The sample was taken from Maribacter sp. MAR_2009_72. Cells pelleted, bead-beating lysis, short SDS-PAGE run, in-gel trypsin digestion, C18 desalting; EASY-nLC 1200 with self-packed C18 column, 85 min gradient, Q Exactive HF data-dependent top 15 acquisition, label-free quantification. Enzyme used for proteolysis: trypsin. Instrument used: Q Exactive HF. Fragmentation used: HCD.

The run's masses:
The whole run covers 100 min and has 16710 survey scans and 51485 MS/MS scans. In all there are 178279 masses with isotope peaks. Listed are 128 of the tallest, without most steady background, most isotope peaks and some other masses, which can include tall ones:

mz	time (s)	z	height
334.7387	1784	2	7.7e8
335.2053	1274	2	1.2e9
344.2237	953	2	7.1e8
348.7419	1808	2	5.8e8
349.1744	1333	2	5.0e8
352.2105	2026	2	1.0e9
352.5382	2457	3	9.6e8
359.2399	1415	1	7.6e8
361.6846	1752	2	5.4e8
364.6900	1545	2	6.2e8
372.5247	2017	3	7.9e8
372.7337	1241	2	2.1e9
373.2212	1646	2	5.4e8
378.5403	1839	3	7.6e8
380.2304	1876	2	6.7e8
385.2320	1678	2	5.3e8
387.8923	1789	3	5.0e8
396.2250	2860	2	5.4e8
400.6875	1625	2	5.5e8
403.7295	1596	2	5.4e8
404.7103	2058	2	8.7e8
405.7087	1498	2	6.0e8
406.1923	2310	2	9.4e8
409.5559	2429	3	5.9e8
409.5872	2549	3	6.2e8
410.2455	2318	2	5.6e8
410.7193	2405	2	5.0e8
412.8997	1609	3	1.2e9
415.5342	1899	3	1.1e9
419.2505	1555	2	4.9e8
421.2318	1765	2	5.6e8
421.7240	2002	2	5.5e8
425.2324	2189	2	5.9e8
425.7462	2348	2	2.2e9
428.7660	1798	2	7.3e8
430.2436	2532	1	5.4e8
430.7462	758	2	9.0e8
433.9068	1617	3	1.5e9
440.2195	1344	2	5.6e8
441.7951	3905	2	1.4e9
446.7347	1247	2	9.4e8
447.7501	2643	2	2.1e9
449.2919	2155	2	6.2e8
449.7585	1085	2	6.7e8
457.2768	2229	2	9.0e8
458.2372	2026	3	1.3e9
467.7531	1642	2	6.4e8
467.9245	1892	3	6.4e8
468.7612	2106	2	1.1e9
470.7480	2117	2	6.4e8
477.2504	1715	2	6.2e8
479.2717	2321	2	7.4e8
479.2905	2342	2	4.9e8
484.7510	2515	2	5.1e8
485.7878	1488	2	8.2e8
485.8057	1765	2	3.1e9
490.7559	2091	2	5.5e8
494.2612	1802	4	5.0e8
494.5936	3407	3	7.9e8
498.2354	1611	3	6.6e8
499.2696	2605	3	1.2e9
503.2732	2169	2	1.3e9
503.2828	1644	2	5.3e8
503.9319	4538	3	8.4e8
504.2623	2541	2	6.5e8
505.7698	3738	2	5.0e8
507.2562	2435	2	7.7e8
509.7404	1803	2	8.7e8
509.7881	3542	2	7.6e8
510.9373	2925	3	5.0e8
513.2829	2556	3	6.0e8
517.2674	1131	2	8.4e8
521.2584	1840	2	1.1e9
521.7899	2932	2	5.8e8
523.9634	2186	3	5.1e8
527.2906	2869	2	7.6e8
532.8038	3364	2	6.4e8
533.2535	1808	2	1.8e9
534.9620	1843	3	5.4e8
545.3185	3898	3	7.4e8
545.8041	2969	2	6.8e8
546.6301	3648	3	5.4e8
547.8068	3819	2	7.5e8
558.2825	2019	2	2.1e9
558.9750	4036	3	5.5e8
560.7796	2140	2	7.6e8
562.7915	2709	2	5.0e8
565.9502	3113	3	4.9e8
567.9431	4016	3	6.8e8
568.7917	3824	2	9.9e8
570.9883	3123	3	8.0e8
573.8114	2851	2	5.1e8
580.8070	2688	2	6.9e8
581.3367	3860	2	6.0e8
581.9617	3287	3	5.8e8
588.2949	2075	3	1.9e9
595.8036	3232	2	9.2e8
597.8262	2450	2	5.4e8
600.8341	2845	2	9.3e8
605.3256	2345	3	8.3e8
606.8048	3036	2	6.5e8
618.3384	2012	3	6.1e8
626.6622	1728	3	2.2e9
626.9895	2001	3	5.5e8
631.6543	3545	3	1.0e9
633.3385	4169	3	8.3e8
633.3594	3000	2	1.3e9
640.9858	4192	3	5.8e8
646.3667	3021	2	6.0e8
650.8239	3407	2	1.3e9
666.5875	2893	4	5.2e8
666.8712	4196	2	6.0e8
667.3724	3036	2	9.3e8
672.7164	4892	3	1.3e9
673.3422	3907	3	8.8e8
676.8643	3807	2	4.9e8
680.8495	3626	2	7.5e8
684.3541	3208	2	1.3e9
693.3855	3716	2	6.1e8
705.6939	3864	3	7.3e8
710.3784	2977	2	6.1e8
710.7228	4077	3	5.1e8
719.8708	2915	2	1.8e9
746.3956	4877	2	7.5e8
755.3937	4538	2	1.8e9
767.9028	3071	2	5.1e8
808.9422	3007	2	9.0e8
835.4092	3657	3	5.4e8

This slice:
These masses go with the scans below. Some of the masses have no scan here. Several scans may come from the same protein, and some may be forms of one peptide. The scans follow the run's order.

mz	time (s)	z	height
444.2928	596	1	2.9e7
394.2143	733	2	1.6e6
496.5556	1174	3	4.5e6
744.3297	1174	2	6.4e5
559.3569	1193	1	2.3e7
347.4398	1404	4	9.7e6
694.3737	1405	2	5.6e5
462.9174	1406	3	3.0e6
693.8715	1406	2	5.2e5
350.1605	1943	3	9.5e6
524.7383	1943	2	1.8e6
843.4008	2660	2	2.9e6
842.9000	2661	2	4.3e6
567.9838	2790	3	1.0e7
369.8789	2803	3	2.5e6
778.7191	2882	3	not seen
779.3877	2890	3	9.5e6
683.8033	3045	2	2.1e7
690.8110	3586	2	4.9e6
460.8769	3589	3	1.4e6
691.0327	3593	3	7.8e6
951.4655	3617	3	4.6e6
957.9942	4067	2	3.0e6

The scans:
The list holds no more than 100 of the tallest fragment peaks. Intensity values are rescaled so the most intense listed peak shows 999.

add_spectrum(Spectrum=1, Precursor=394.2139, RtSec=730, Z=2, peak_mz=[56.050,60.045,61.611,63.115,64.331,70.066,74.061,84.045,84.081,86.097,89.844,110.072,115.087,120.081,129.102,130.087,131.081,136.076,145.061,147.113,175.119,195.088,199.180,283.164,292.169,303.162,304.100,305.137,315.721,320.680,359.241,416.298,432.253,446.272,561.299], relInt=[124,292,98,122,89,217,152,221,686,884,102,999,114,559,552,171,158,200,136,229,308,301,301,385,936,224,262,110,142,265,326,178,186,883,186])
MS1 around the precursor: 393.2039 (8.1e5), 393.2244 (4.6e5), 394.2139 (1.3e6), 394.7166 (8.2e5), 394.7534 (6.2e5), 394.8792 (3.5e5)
Call: FGHSAIR (90%)
Protein: Uncharacterized protein (SAMN05192540_2312, A0A1H4PMP6, Maribacter dokdonensis)
Assigned peaks:
* 110.072 = imm H
* 292.169 = y5 2+
* 86.097 = imm L/I
* 446.272 = y4
* 120.081 = imm F
* 283.164 = y5-H2O 2+
* 359.241 = y3
* 175.119 = y1
* 195.088 = GH internal
* 60.045 = imm S
* 320.680 = y6 2+

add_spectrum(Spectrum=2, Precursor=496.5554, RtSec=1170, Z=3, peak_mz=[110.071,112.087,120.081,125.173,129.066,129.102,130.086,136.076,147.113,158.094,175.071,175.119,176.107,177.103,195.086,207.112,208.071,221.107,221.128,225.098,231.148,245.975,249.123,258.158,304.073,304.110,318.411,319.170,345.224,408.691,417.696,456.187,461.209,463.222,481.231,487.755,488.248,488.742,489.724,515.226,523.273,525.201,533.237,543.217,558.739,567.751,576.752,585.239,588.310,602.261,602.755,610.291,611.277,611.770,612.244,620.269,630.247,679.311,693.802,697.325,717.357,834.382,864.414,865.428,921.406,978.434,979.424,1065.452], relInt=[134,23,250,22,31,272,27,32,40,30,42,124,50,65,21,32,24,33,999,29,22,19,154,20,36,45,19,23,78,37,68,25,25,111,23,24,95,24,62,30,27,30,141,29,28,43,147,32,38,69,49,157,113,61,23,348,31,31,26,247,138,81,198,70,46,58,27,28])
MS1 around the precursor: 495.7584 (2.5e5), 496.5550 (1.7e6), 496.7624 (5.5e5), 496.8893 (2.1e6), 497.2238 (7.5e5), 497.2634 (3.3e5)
Call: TFSSSGSHSFGSGSR (99%)
Assigned peaks:
* 221.128 = a2
* 620.269 = y13 2+
* 120.081 = imm F
* 697.325 = y7
* 610.291 = y6
* 249.123 = b2
* 576.752 = y12 2+
* 533.237 = y11 2+
* 110.071 = imm H
* 175.119 = y1
* 463.222 = y5
* 834.382 = y8
* 417.696 = y8 2+
* 489.724 = y10 2+
* 978.434 = y10
* 921.406 = y9
* 567.751 = y12-H2O 2+
* 175.071 = SS internal
* 408.691 = y8-H2O 2+
* 585.239 = b12 2+
* 679.311 = y7-H2O
* 158.094 = y1-NH3
* 225.098 = SH internal
* 1065.452 = y11
* 693.802 = y14 2+
* 461.209 = y9 2+
* 112.087 = imm R-NH3
* 319.170 = y3

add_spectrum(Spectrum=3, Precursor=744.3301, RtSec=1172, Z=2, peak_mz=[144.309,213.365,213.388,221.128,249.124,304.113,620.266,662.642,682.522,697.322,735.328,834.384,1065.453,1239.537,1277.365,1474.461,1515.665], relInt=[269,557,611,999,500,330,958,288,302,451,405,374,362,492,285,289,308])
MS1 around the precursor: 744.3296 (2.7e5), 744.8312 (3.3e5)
The same neutral mass as scan 2, at another charge and at about the same time. Shared peaks include scan 2's b2, y7, y8, y11 and y13 2+.
Call: TFSSSGSHSFGSGSR (90%)
Assigned peaks:
* 221.128 = a2
* 620.266 = y13 2+
* 249.124 = b2
* 1239.537 = y13
* 697.322 = y7
* 735.328 = prec-H2O 2+
* 834.384 = y8
* 1065.453 = y11

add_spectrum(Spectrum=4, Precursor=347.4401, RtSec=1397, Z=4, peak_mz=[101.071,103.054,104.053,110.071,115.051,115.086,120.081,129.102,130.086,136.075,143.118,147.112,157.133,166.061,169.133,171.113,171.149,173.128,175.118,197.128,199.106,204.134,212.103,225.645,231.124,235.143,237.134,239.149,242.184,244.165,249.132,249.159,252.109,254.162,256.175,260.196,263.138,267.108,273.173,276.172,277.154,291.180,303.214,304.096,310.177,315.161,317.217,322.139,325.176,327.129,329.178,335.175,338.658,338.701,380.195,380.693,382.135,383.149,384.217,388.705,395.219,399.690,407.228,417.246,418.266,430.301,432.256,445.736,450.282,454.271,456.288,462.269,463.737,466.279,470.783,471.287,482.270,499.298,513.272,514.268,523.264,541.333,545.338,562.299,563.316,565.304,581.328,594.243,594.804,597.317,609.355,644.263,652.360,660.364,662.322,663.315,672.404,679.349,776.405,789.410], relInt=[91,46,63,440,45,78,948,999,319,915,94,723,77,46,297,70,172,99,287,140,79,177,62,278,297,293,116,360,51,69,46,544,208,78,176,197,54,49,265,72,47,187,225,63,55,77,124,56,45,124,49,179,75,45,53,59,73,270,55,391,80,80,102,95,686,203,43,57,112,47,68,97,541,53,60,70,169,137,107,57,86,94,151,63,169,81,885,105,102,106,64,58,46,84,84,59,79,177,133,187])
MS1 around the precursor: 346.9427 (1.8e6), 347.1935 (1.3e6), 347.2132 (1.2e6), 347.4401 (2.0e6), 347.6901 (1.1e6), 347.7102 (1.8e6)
Call: VVYVHEDIREK (99%)
Assigned peaks:
* 129.102 = y1-H2O
* 136.075 = imm Y
* 147.112 = y1
* 463.737 = y7 2+
* 110.071 = imm H
* 130.086 = y1-NH3
* 273.173 = y4 2+
* 789.410 = y6
* 171.149 = a2
* 545.338 = y4
* 513.272 = y8 2+
* 594.804 = y9 2+
* 660.364 = y5
* 382.135 = HED internal
* 432.256 = y3

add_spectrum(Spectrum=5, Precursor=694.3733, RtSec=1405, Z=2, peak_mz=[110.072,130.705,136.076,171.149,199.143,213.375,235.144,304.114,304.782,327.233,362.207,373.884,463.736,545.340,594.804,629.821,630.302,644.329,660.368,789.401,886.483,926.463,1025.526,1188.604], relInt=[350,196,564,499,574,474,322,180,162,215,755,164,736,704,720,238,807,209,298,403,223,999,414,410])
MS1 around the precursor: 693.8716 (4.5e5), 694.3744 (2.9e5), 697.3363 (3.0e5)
Call: VVYVHEDIREK at M+1 (99%)
Assigned peaks:
* 926.463 = y7
* 362.207 = b3
* 463.736 = y7 2+
* 594.804 = y9 2+
* 545.340 = y4
* 199.143 = b2
* 136.076 = imm Y
* 171.149 = a2
* 1025.526 = y8
* 1188.604 = y9
* 789.401 = y6
* 110.072 = imm H
* 660.368 = y5
* 644.329 = y10 2+

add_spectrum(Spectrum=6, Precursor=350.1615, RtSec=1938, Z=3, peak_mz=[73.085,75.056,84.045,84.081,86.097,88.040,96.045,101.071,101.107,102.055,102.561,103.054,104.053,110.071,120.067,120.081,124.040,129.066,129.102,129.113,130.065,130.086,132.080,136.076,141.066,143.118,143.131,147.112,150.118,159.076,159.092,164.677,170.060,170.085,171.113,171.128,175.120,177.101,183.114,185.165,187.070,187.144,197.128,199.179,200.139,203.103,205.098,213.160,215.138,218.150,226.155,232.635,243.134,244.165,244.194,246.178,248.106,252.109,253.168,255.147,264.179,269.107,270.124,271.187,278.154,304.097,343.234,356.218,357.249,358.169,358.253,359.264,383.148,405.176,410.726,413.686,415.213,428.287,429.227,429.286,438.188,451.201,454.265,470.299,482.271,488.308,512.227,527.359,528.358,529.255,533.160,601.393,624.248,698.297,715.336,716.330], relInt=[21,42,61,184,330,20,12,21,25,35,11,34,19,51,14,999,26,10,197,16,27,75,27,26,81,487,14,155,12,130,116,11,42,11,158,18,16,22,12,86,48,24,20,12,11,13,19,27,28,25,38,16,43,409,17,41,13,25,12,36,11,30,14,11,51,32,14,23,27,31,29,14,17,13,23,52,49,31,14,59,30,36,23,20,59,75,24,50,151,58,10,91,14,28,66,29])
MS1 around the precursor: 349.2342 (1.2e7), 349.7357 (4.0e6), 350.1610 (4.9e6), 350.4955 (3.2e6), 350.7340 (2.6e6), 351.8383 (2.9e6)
Call: FGEWNHMK (99%)
Assigned peaks:
* 120.081 = imm F
* 129.102 = y1-H2O
* 84.081 = imm K-NH3
* 147.112 = y1
* 159.092 = imm W
* 130.086 = y1-NH3
* 715.336 = y5
* 84.045 = imm E-H2O
* 529.255 = y4
* 413.686 = y6-H2O 2+
* 278.154 = y2
* 110.071 = imm H
* 415.213 = y3
* 451.201 = y7 2+
* 102.055 = imm E
* 358.169 = y5 2+
* 438.188 = WNH internal
* 698.297 = y5-NH3
* 101.107 = imm K
* 512.227 = y4-NH3
* 177.101 = a2
* 104.053 = imm M
* 205.098 = b2
* 383.148 = NHM internal

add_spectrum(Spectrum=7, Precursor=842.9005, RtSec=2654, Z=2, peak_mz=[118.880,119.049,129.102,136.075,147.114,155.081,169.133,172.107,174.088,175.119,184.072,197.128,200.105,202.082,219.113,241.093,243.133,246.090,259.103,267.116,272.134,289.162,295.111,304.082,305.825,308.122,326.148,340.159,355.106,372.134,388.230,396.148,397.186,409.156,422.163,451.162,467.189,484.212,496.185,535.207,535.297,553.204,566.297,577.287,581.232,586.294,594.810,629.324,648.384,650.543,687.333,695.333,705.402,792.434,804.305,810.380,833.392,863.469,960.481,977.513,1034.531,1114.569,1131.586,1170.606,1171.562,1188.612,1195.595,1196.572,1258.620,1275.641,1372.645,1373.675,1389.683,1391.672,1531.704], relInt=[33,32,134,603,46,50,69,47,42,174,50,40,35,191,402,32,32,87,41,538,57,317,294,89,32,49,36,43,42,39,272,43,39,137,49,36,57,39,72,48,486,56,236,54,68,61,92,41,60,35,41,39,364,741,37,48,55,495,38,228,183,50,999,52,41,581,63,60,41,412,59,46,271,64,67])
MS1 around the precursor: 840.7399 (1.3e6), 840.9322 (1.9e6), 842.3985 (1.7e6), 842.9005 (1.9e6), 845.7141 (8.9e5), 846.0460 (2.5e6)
Call: YMNSGPGNASGIFVNR at M+1 (99%)
Assigned peaks:
* 1131.586 = y11
* 792.434 = y7
* 136.075 = imm Y
* 1188.612 = y12
* 267.116 = a2
* 863.469 = y8
* 535.297 = y4
* 1275.641 = y13
* 705.402 = y6
* 289.162 = y2
* 295.111 = b2
* 388.230 = y3
* 1389.683 = y14
* 566.297 = y11 2+
* 977.513 = y9
* 202.082 = NS internal
* 1034.531 = y10
* 175.119 = y1
* 409.156 = b3
* 594.810 = y12 2+
* 246.090 = MN internal
* 496.185 = b4
* 586.294 = y12-NH3 2+
* 648.384 = y5
* 1372.645 = y14-NH3
* 272.134 = y2-NH3
* 553.204 = b5
* 833.392 = prec-H2O 2+
* 1170.606 = y12-H2O
* 184.072 = NS-H2O internal
* 1114.569 = y11-NH3
* 155.081 = GP internal
* 340.159 = PGNA internal
* 174.088 = NS-CO internal
* 629.324 = y13-H2O 2+
* 1258.620 = y13-NH3
* 259.103 = NSG internal
* 484.212 = PGNASG internal
* 960.481 = y9-NH3
* 804.305 = b8-NH3
* 326.148 = GPGN internal
* 241.093 = NSG-H2O internal

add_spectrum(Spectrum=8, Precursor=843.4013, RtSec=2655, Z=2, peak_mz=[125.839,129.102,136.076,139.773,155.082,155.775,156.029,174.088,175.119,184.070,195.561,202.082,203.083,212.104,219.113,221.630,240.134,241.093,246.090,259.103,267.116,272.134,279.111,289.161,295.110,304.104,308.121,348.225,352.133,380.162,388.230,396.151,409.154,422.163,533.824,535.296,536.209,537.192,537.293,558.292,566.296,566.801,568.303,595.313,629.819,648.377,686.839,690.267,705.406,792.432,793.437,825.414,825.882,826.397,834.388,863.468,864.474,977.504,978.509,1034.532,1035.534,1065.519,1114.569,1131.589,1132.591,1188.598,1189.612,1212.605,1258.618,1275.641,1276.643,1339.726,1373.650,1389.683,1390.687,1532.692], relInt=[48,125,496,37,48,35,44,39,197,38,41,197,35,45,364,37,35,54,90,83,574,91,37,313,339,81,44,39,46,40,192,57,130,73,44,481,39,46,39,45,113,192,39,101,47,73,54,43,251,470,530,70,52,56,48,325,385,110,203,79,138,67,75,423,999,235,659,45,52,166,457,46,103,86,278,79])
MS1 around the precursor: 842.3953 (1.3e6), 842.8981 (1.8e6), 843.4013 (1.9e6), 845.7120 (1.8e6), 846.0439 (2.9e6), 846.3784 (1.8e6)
Call: YMNSGPGNASGIFVNR at M+2 (99%)
Assigned peaks:
* 1132.591 = y11 isotope
* 1189.612 = y12 isotope
* 267.116 = a2
* 793.437 = y7 isotope
* 136.076 = imm Y
* 535.296 = y4
* 792.432 = y7
* 1276.643 = y13 isotope
* 1131.589 = y11
* 864.474 = y8 isotope
* 295.110 = b2
* 863.468 = y8
* 289.161 = y2
* 1390.687 = y14 isotope
* 705.406 = y6
* 1188.598 = y12
* 978.509 = y9 isotope
* 175.119 = y1
* 202.082 = NS internal
* 388.230 = y3
* 566.801 = y11 2+ isotope
* 1275.641 = y13
* 1035.534 = y10 isotope
* 409.154 = b3
* 566.296 = y11 2+
* 977.504 = y9
* 272.134 = y2-NH3
* 246.090 = MN internal
* 1389.683 = y14
* 259.103 = NSG internal
* 1034.532 = y10
* 1114.569 = y11-NH3
* 648.377 = y5
* 241.093 = NSG-H2O internal
* 686.839 = y14-NH3 2+
* 1258.618 = y13-NH3
* 155.082 = GP internal
* 629.819 = y13-NH3 2+
* 212.104 = GPG internal
* 174.088 = NS-CO internal
* 184.070 = NS-H2O internal
* 203.083 = NS internal isotope

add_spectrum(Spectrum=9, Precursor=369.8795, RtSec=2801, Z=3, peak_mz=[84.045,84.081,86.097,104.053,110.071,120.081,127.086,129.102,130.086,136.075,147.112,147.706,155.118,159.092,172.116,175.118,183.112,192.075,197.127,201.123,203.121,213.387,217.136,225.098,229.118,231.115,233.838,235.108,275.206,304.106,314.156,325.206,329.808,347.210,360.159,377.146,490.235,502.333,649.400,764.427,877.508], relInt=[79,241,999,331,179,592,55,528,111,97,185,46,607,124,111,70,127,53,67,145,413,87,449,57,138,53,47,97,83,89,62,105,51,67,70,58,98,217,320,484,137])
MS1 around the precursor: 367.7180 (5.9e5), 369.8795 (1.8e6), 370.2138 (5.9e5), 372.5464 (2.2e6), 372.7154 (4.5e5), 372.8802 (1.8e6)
Call: VMLDFGGLKK (99%)
Assigned peaks:
* 86.097 = imm L/I
* 120.081 = imm F
* 129.102 = y1-H2O
* 764.427 = y7
* 203.121 = a2
* 104.053 = imm M
* 649.400 = y6
* 84.081 = imm K-NH3
* 502.333 = y5
* 147.112 = y1
* 201.123 = LD-CO internal
* 229.118 = LD internal
* 877.508 = y8
* 130.086 = y1-NH3
* 325.206 = y6 2+
* 275.206 = y2
* 360.159 = MLD internal
* 377.146 = DFGG internal
* 231.115 = b2

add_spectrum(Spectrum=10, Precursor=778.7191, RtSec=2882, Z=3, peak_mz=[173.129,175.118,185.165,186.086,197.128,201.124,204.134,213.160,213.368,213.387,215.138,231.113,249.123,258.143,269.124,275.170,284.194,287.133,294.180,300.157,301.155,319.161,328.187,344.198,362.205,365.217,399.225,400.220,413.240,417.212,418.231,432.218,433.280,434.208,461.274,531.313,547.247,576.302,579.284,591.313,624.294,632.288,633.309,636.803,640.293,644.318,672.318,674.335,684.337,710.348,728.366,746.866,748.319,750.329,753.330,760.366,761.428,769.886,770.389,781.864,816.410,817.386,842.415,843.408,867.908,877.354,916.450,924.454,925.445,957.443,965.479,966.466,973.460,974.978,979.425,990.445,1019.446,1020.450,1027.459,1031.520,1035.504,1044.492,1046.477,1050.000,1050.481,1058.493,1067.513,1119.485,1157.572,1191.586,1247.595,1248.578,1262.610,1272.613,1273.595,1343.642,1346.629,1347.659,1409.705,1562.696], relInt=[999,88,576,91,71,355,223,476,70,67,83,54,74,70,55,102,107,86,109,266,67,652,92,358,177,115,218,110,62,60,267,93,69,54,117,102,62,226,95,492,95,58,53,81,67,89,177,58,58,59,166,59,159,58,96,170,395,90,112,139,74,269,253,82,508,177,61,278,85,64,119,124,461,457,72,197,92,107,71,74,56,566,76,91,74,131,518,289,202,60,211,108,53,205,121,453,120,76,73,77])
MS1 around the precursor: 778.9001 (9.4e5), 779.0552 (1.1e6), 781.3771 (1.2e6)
Call: SLGQTLTASEVKELENSDQER (99%)
Assigned peaks:
* 173.129 = a2
* 1067.513 = y19 2+
* 867.908 = y15 2+
* 974.978 = y17 2+
* 201.124 = b2
* 1119.485 = y9
* 924.454 = y16 2+
* 817.386 = y14 2+
* 842.415 = b9-NH3
* 1247.595 = y10
* 990.445 = y8
* 877.354 = y7
* 748.319 = y6
* 781.864 = y13 2+
* 1058.493 = y19-H2O 2+
* 966.466 = y17-NH3 2+
* 1346.629 = y11
* 400.220 = LGQT internal
* 624.294 = y10 2+
* 432.218 = y3
* 175.118 = y1
* 287.133 = y2-NH3
* 258.143 = b3
* 547.247 = y4

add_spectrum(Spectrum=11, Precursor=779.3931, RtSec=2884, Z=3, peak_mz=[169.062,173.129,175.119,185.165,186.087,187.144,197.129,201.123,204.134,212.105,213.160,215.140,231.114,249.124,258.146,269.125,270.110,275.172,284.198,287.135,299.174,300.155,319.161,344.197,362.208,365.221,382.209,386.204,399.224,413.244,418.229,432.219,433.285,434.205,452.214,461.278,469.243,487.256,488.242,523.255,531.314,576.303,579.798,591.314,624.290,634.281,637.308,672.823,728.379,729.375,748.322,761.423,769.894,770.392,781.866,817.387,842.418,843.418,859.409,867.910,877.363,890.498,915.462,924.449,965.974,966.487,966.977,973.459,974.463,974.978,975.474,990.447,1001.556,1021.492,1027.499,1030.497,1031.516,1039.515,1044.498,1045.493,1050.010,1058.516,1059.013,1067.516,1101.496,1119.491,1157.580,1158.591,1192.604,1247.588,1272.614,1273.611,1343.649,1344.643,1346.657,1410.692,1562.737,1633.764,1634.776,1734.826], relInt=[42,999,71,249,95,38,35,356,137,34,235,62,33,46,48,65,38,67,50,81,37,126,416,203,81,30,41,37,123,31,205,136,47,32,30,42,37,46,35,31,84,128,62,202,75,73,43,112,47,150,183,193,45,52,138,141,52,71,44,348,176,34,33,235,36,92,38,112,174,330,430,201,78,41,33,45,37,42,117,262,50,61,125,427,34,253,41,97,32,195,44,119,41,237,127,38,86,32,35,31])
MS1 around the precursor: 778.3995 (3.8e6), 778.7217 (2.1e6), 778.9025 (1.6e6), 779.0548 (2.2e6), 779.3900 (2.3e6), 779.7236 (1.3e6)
Call: SLGQTLTASEVKELENSDQER at M+2 (99%)
Assigned peaks:
* 173.129 = a2
* 975.474 = y17 2+ isotope
* 1067.516 = y19 2+
* 201.123 = b2
* 867.910 = y15 2+
* 974.978 = y17 2+
* 1119.491 = y9
* 924.449 = y16 2+
* 990.447 = y8
* 1247.588 = y10
* 748.322 = y6
* 877.363 = y7
* 817.387 = y14 2+
* 781.866 = y13 2+
* 432.219 = y3
* 1346.657 = y11
* 1059.013 = y19-NH3 2+
* 186.087 = GQ internal
* 1562.737 = y13
* 287.135 = y2-NH3
* 624.290 = y10 2+
* 634.281 = y5
* 843.418 = b9-NH3 isotope
* 175.119 = y1
* 215.140 = TL internal
* 1058.516 = y19-H2O 2+
* 842.418 = b9-NH3
* 258.146 = b3
* 487.256 = b5
* 1030.497 = y18-NH3 2+
* 859.409 = y15-NH3 2+
* 187.144 = TL-CO internal
* 299.174 = LGQ internal
* 386.204 = b4
* 469.243 = b5-H2O
* 965.974 = y17-H2O 2+
* 1634.776 = y14 isotope
* 197.129 = TL-H2O internal
* 1633.764 = y14
* 1734.826 = y15

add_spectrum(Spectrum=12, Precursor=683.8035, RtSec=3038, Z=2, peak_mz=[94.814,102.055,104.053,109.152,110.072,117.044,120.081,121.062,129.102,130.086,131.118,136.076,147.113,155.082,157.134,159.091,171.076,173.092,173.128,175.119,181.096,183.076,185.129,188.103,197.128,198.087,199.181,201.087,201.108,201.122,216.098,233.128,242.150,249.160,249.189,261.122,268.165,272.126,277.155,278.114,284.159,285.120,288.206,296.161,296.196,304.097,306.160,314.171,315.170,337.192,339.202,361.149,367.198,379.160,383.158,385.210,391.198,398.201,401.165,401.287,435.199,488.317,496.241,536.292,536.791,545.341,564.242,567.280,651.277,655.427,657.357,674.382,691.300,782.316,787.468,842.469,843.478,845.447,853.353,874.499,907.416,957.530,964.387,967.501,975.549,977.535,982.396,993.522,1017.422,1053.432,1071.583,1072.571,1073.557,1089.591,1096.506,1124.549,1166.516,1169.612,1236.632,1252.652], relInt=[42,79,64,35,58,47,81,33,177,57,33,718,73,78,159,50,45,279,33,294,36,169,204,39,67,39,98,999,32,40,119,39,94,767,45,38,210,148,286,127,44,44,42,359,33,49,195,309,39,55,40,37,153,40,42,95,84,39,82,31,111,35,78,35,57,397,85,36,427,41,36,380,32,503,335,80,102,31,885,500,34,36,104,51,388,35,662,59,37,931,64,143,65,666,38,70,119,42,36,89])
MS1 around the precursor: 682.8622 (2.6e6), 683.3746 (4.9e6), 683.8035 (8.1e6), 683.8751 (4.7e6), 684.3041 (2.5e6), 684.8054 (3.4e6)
Call: EAIAEAMSEEMR (99%)
Protein: Pyruvate dehydrogenase complex E1 component subunit beta (V1I91_18590, A0ABU7IYL6, Maribacter cobaltidurans)
Assigned peaks:
* 201.087 = b2
* 1053.432 = y9
* 853.353 = y7
* 982.396 = y8
* 782.316 = y6
* 651.277 = y5
* 296.161 = b3-H2O
* 314.171 = b3
* 175.119 = y1
* 173.092 = a2
* 185.129 = AI internal
* 306.160 = y2
* 183.076 = b2-H2O
* 157.134 = AI-CO internal
* 367.198 = b4-H2O
* 272.126 = AEA internal
* 1166.516 = y10
* 435.199 = y3
* 964.387 = y8-H2O
* 385.210 = b4
* 564.242 = y4
* 102.055 = a1
* 496.241 = b5-H2O
* 104.053 = imm M
* 567.280 = b6-H2O

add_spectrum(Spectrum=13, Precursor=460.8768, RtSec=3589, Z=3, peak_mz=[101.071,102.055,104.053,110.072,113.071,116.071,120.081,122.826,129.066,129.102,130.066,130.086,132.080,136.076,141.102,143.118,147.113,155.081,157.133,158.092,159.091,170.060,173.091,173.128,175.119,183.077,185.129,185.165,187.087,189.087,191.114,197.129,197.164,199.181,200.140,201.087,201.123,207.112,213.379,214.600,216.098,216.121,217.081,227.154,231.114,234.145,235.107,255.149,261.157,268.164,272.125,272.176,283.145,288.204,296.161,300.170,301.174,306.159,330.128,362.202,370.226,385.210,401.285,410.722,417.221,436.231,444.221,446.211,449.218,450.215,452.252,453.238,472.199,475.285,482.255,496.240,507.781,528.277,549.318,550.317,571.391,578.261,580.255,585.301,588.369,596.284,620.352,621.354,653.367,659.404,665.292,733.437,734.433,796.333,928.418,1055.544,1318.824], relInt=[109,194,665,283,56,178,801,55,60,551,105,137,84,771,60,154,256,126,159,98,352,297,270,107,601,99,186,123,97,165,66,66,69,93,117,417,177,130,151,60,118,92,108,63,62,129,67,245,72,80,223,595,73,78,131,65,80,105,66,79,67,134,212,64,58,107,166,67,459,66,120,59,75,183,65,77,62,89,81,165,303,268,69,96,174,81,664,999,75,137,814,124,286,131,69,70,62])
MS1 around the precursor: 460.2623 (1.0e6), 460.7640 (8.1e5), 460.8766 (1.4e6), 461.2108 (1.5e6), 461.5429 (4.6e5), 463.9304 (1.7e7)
Compared with scan 12, the neutral mass is about 14.02 Da heavier. The peaks in common include that scan's b2, b4, y1 and y2. Shifted by that mass: scan 12's y3 to 449.218, y4 to 578.261, y5 to 665.292, y6 to 796.333.
Call: EAIAEAMSEE(me)MR (90%)
Protein: Pyruvate dehydrogenase complex E1 component subunit beta (V1I91_18590, A0ABU7IYL6, Maribacter cobaltidurans)
Assigned peaks:
* 665.292 = y5
* 104.053 = imm M
* 175.119 = y1
* 449.218 = y3
* 201.087 = b2
* 173.091 = a2
* 578.261 = y4
* 272.125 = AEA internal
* 102.055 = a1
* 385.210 = b4
* 796.333 = y6
* 296.161 = b3-H2O
* 306.159 = y2
* 183.077 = b2-H2O
* 158.092 = y1-NH3
* 496.240 = b5-H2O

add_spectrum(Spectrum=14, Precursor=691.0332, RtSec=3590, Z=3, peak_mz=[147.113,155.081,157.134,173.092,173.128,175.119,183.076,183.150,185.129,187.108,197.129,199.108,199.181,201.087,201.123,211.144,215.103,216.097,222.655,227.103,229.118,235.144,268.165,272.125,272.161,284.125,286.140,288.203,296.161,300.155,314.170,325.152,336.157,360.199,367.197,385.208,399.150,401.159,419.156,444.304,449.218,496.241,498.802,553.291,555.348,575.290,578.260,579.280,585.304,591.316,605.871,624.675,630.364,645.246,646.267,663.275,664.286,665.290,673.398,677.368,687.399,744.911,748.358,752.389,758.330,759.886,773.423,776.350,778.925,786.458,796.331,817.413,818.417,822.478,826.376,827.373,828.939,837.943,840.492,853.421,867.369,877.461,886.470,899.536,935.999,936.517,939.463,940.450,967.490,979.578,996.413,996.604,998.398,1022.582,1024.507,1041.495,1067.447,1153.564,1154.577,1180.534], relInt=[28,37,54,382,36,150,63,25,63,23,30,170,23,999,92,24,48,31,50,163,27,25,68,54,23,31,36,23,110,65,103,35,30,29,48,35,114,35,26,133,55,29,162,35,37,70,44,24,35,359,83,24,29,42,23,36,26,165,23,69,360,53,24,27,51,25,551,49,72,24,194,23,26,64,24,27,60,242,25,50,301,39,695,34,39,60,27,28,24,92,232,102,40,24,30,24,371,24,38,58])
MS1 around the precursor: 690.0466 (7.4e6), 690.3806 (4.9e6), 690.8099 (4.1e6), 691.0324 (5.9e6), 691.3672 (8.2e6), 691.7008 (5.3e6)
Call: GEVPEGEYTIPIGVADIRR (90%)
Protein: Pyruvate dehydrogenase complex E1 component subunit beta (V1I91_18590, A0ABU7IYL6, Maribacter cobaltidurans)
Assigned peaks:
* 687.399 = y12 2+
* 498.802 = y9 2+
* 175.119 = y1
* 444.304 = y3
* 996.604 = y9
* 979.578 = y9-NH3
* 605.871 = y11 2+
* 222.655 = y3 2+
* 555.348 = y10 2+
* 286.140 = b3
* 899.536 = y8
* 630.364 = y5
* 786.458 = y7

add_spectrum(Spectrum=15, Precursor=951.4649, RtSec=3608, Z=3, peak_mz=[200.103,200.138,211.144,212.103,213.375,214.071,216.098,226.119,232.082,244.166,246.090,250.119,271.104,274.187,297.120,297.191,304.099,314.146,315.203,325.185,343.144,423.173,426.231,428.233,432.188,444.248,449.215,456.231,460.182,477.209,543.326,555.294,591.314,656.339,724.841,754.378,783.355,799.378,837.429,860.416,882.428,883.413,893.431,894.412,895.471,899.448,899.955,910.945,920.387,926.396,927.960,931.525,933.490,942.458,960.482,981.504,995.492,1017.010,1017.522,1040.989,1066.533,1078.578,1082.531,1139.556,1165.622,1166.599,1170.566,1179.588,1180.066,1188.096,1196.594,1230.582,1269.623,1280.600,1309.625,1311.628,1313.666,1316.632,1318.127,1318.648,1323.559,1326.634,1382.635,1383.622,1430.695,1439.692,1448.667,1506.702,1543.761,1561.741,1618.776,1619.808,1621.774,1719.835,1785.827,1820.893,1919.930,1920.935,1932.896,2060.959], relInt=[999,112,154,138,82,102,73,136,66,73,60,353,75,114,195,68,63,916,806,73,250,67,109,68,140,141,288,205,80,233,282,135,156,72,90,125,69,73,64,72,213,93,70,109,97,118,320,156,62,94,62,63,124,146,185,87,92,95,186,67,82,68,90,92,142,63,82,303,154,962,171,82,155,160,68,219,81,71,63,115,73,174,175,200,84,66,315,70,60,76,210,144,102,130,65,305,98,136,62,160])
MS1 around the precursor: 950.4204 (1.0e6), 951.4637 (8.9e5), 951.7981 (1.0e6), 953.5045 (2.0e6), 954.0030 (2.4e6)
Call: AQNYPNMLVTTGLHDSQVQYFEPAK at M+1 (99%)
Assigned peaks:
* 200.103 = b2
* 1188.096 = y21 2+
* 314.146 = b3
* 315.203 = y3
* 1448.667 = y12
* 1820.893 = y16
* 1179.588 = y10-NH3
* 449.215 = a4
* 343.144 = PNM internal
* 477.209 = b4
* 1311.628 = y11
* 882.428 = y7
* 1618.776 = y14
* 456.231 = PNML internal
* 297.120 = b3-NH3
* 960.482 = y17 2+
* 1326.634 = y23 2+
* 1196.594 = y10
* 591.314 = y5
* 910.945 = y16 2+
* 1269.623 = y22 2+
* 444.248 = y4
* 212.103 = PN internal
* 1920.935 = y17 isotope
* 555.294 = y9 2+
* 1719.835 = y15
* 754.378 = y6
* 200.138 = y2-H2O
* 426.231 = y4-H2O
* 1919.930 = y17
* 1017.010 = y18 2+
* 1139.556 = y20 2+
* 1082.531 = y19 2+
* 724.841 = y12 2+
* 981.504 = y8
* 1430.695 = y12-H2O
* 460.182 = b4-NH3
* 1561.741 = y13
* 216.098 = SQ internal
* 656.339 = PNMLVT internal
* 860.416 = y15 2+
* 297.191 = y3-H2O
* 1040.989 = b19-NH3 2+
* 1318.127 = y23-NH3 2+
* 1543.761 = y13-H2O
* 246.090 = NM internal

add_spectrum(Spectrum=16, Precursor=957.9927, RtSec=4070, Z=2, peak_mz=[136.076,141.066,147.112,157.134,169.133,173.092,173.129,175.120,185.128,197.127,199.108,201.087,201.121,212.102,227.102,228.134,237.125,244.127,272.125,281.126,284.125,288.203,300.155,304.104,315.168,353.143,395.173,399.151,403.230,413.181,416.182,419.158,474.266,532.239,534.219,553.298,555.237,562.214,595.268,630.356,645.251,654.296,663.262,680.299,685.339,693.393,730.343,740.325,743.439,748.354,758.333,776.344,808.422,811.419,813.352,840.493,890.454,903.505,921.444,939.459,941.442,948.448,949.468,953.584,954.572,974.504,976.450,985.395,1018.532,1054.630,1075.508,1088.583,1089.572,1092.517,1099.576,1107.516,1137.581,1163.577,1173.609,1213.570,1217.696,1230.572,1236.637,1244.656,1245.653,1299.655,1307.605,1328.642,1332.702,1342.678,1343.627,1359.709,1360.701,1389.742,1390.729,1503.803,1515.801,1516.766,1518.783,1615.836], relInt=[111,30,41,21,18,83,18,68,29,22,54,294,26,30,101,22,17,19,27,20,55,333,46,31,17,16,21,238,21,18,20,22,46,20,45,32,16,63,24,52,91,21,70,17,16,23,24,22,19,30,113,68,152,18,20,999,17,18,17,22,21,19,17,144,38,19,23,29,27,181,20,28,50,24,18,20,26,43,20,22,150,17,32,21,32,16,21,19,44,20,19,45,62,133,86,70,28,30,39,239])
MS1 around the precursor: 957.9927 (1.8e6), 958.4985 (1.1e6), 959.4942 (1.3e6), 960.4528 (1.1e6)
Relative to scan 14, this peptide measures about 156.11 Da lighter. Recurring here: that scan's y1. Moved by the same mass: scan 14's y3 to 288.203 (y2 here), y5 to 474.266 (y4 here), y7 to 630.356 (y6 here), y8 to 743.439 (y7 here), y9 to 840.493 (y8 here).
Call: GEVPEGEYTIPIGVADIR (98%)
Protein: Pyruvate dehydrogenase complex E1 component subunit beta (V1I91_18590, A0ABU7IYL6, Maribacter cobaltidurans)
Assigned peaks:
* 840.493 = y8
* 288.203 = y2
* 1054.630 = y10
* 1217.696 = y11
* 953.584 = y9
* 136.076 = imm Y
* 175.120 = y1
* 284.125 = PEG internal
* 630.356 = y6
* 474.266 = y4
* 300.155 = ADI internal
* 553.298 = PIGVAD internal
* 228.134 = GVA internal
* 403.230 = y3
* 1342.678 = b13
* 1075.508 = b10
* 743.439 = y7
* 949.468 = prec-NH3 2+
* 680.299 = b7-H2O

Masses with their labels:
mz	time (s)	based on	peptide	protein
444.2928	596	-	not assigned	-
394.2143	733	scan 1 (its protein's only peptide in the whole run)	FGHSAIR	Uncharacterized protein (A0A1H4PMP6) (rests on one peptide)
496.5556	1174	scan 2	TFSSSGSHSFGSGSR	-
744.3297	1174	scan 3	TFSSSGSHSFGSGSR	-
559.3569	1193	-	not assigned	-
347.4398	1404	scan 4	VVYVHEDIREK	-
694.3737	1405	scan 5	VVYVHEDIREK at M+1	-
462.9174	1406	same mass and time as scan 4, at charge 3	VVYVHEDIREK	-
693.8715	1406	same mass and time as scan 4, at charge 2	VVYVHEDIREK	-
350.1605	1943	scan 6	FGEWNHMK	-
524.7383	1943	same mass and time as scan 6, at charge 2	FGEWNHMK	-
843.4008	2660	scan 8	YMNSGPGNASGIFVNR at M+2	-
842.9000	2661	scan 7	YMNSGPGNASGIFVNR at M+1	-
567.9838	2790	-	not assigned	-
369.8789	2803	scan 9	VMLDFGGLKK	-
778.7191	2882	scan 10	SLGQTLTASEVKELENSDQER	-
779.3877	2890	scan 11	SLGQTLTASEVKELENSDQER at M+2	-
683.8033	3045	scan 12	EAIAEAMSEEMR	Pyruvate dehydrogenase complex E1 component subunit beta (A0ABU7IYL6)
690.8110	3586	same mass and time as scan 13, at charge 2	EAIAEAMSEE(me)MR	Pyruvate dehydrogenase complex E1 component subunit beta (A0ABU7IYL6)
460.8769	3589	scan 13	EAIAEAMSEE(me)MR	Pyruvate dehydrogenase complex E1 component subunit beta (A0ABU7IYL6)
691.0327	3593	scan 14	GEVPEGEYTIPIGVADIRR	Pyruvate dehydrogenase complex E1 component subunit beta (A0ABU7IYL6)
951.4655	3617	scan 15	AQNYPNMLVTTGLHDSQVQYFEPAK at M+1	-
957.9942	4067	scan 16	GEVPEGEYTIPIGVADIR	Pyruvate dehydrogenase complex E1 component subunit beta (A0ABU7IYL6)

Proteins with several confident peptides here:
- Scans 12, 13, 14 and 16: 3 peptides of Pyruvate dehydrogenase complex E1 component subunit beta (V1I91_18590, A0ABU7IYL6, Maribacter cobaltidurans). These scans cover residues 8-19 and 181-199 of its 325 residues.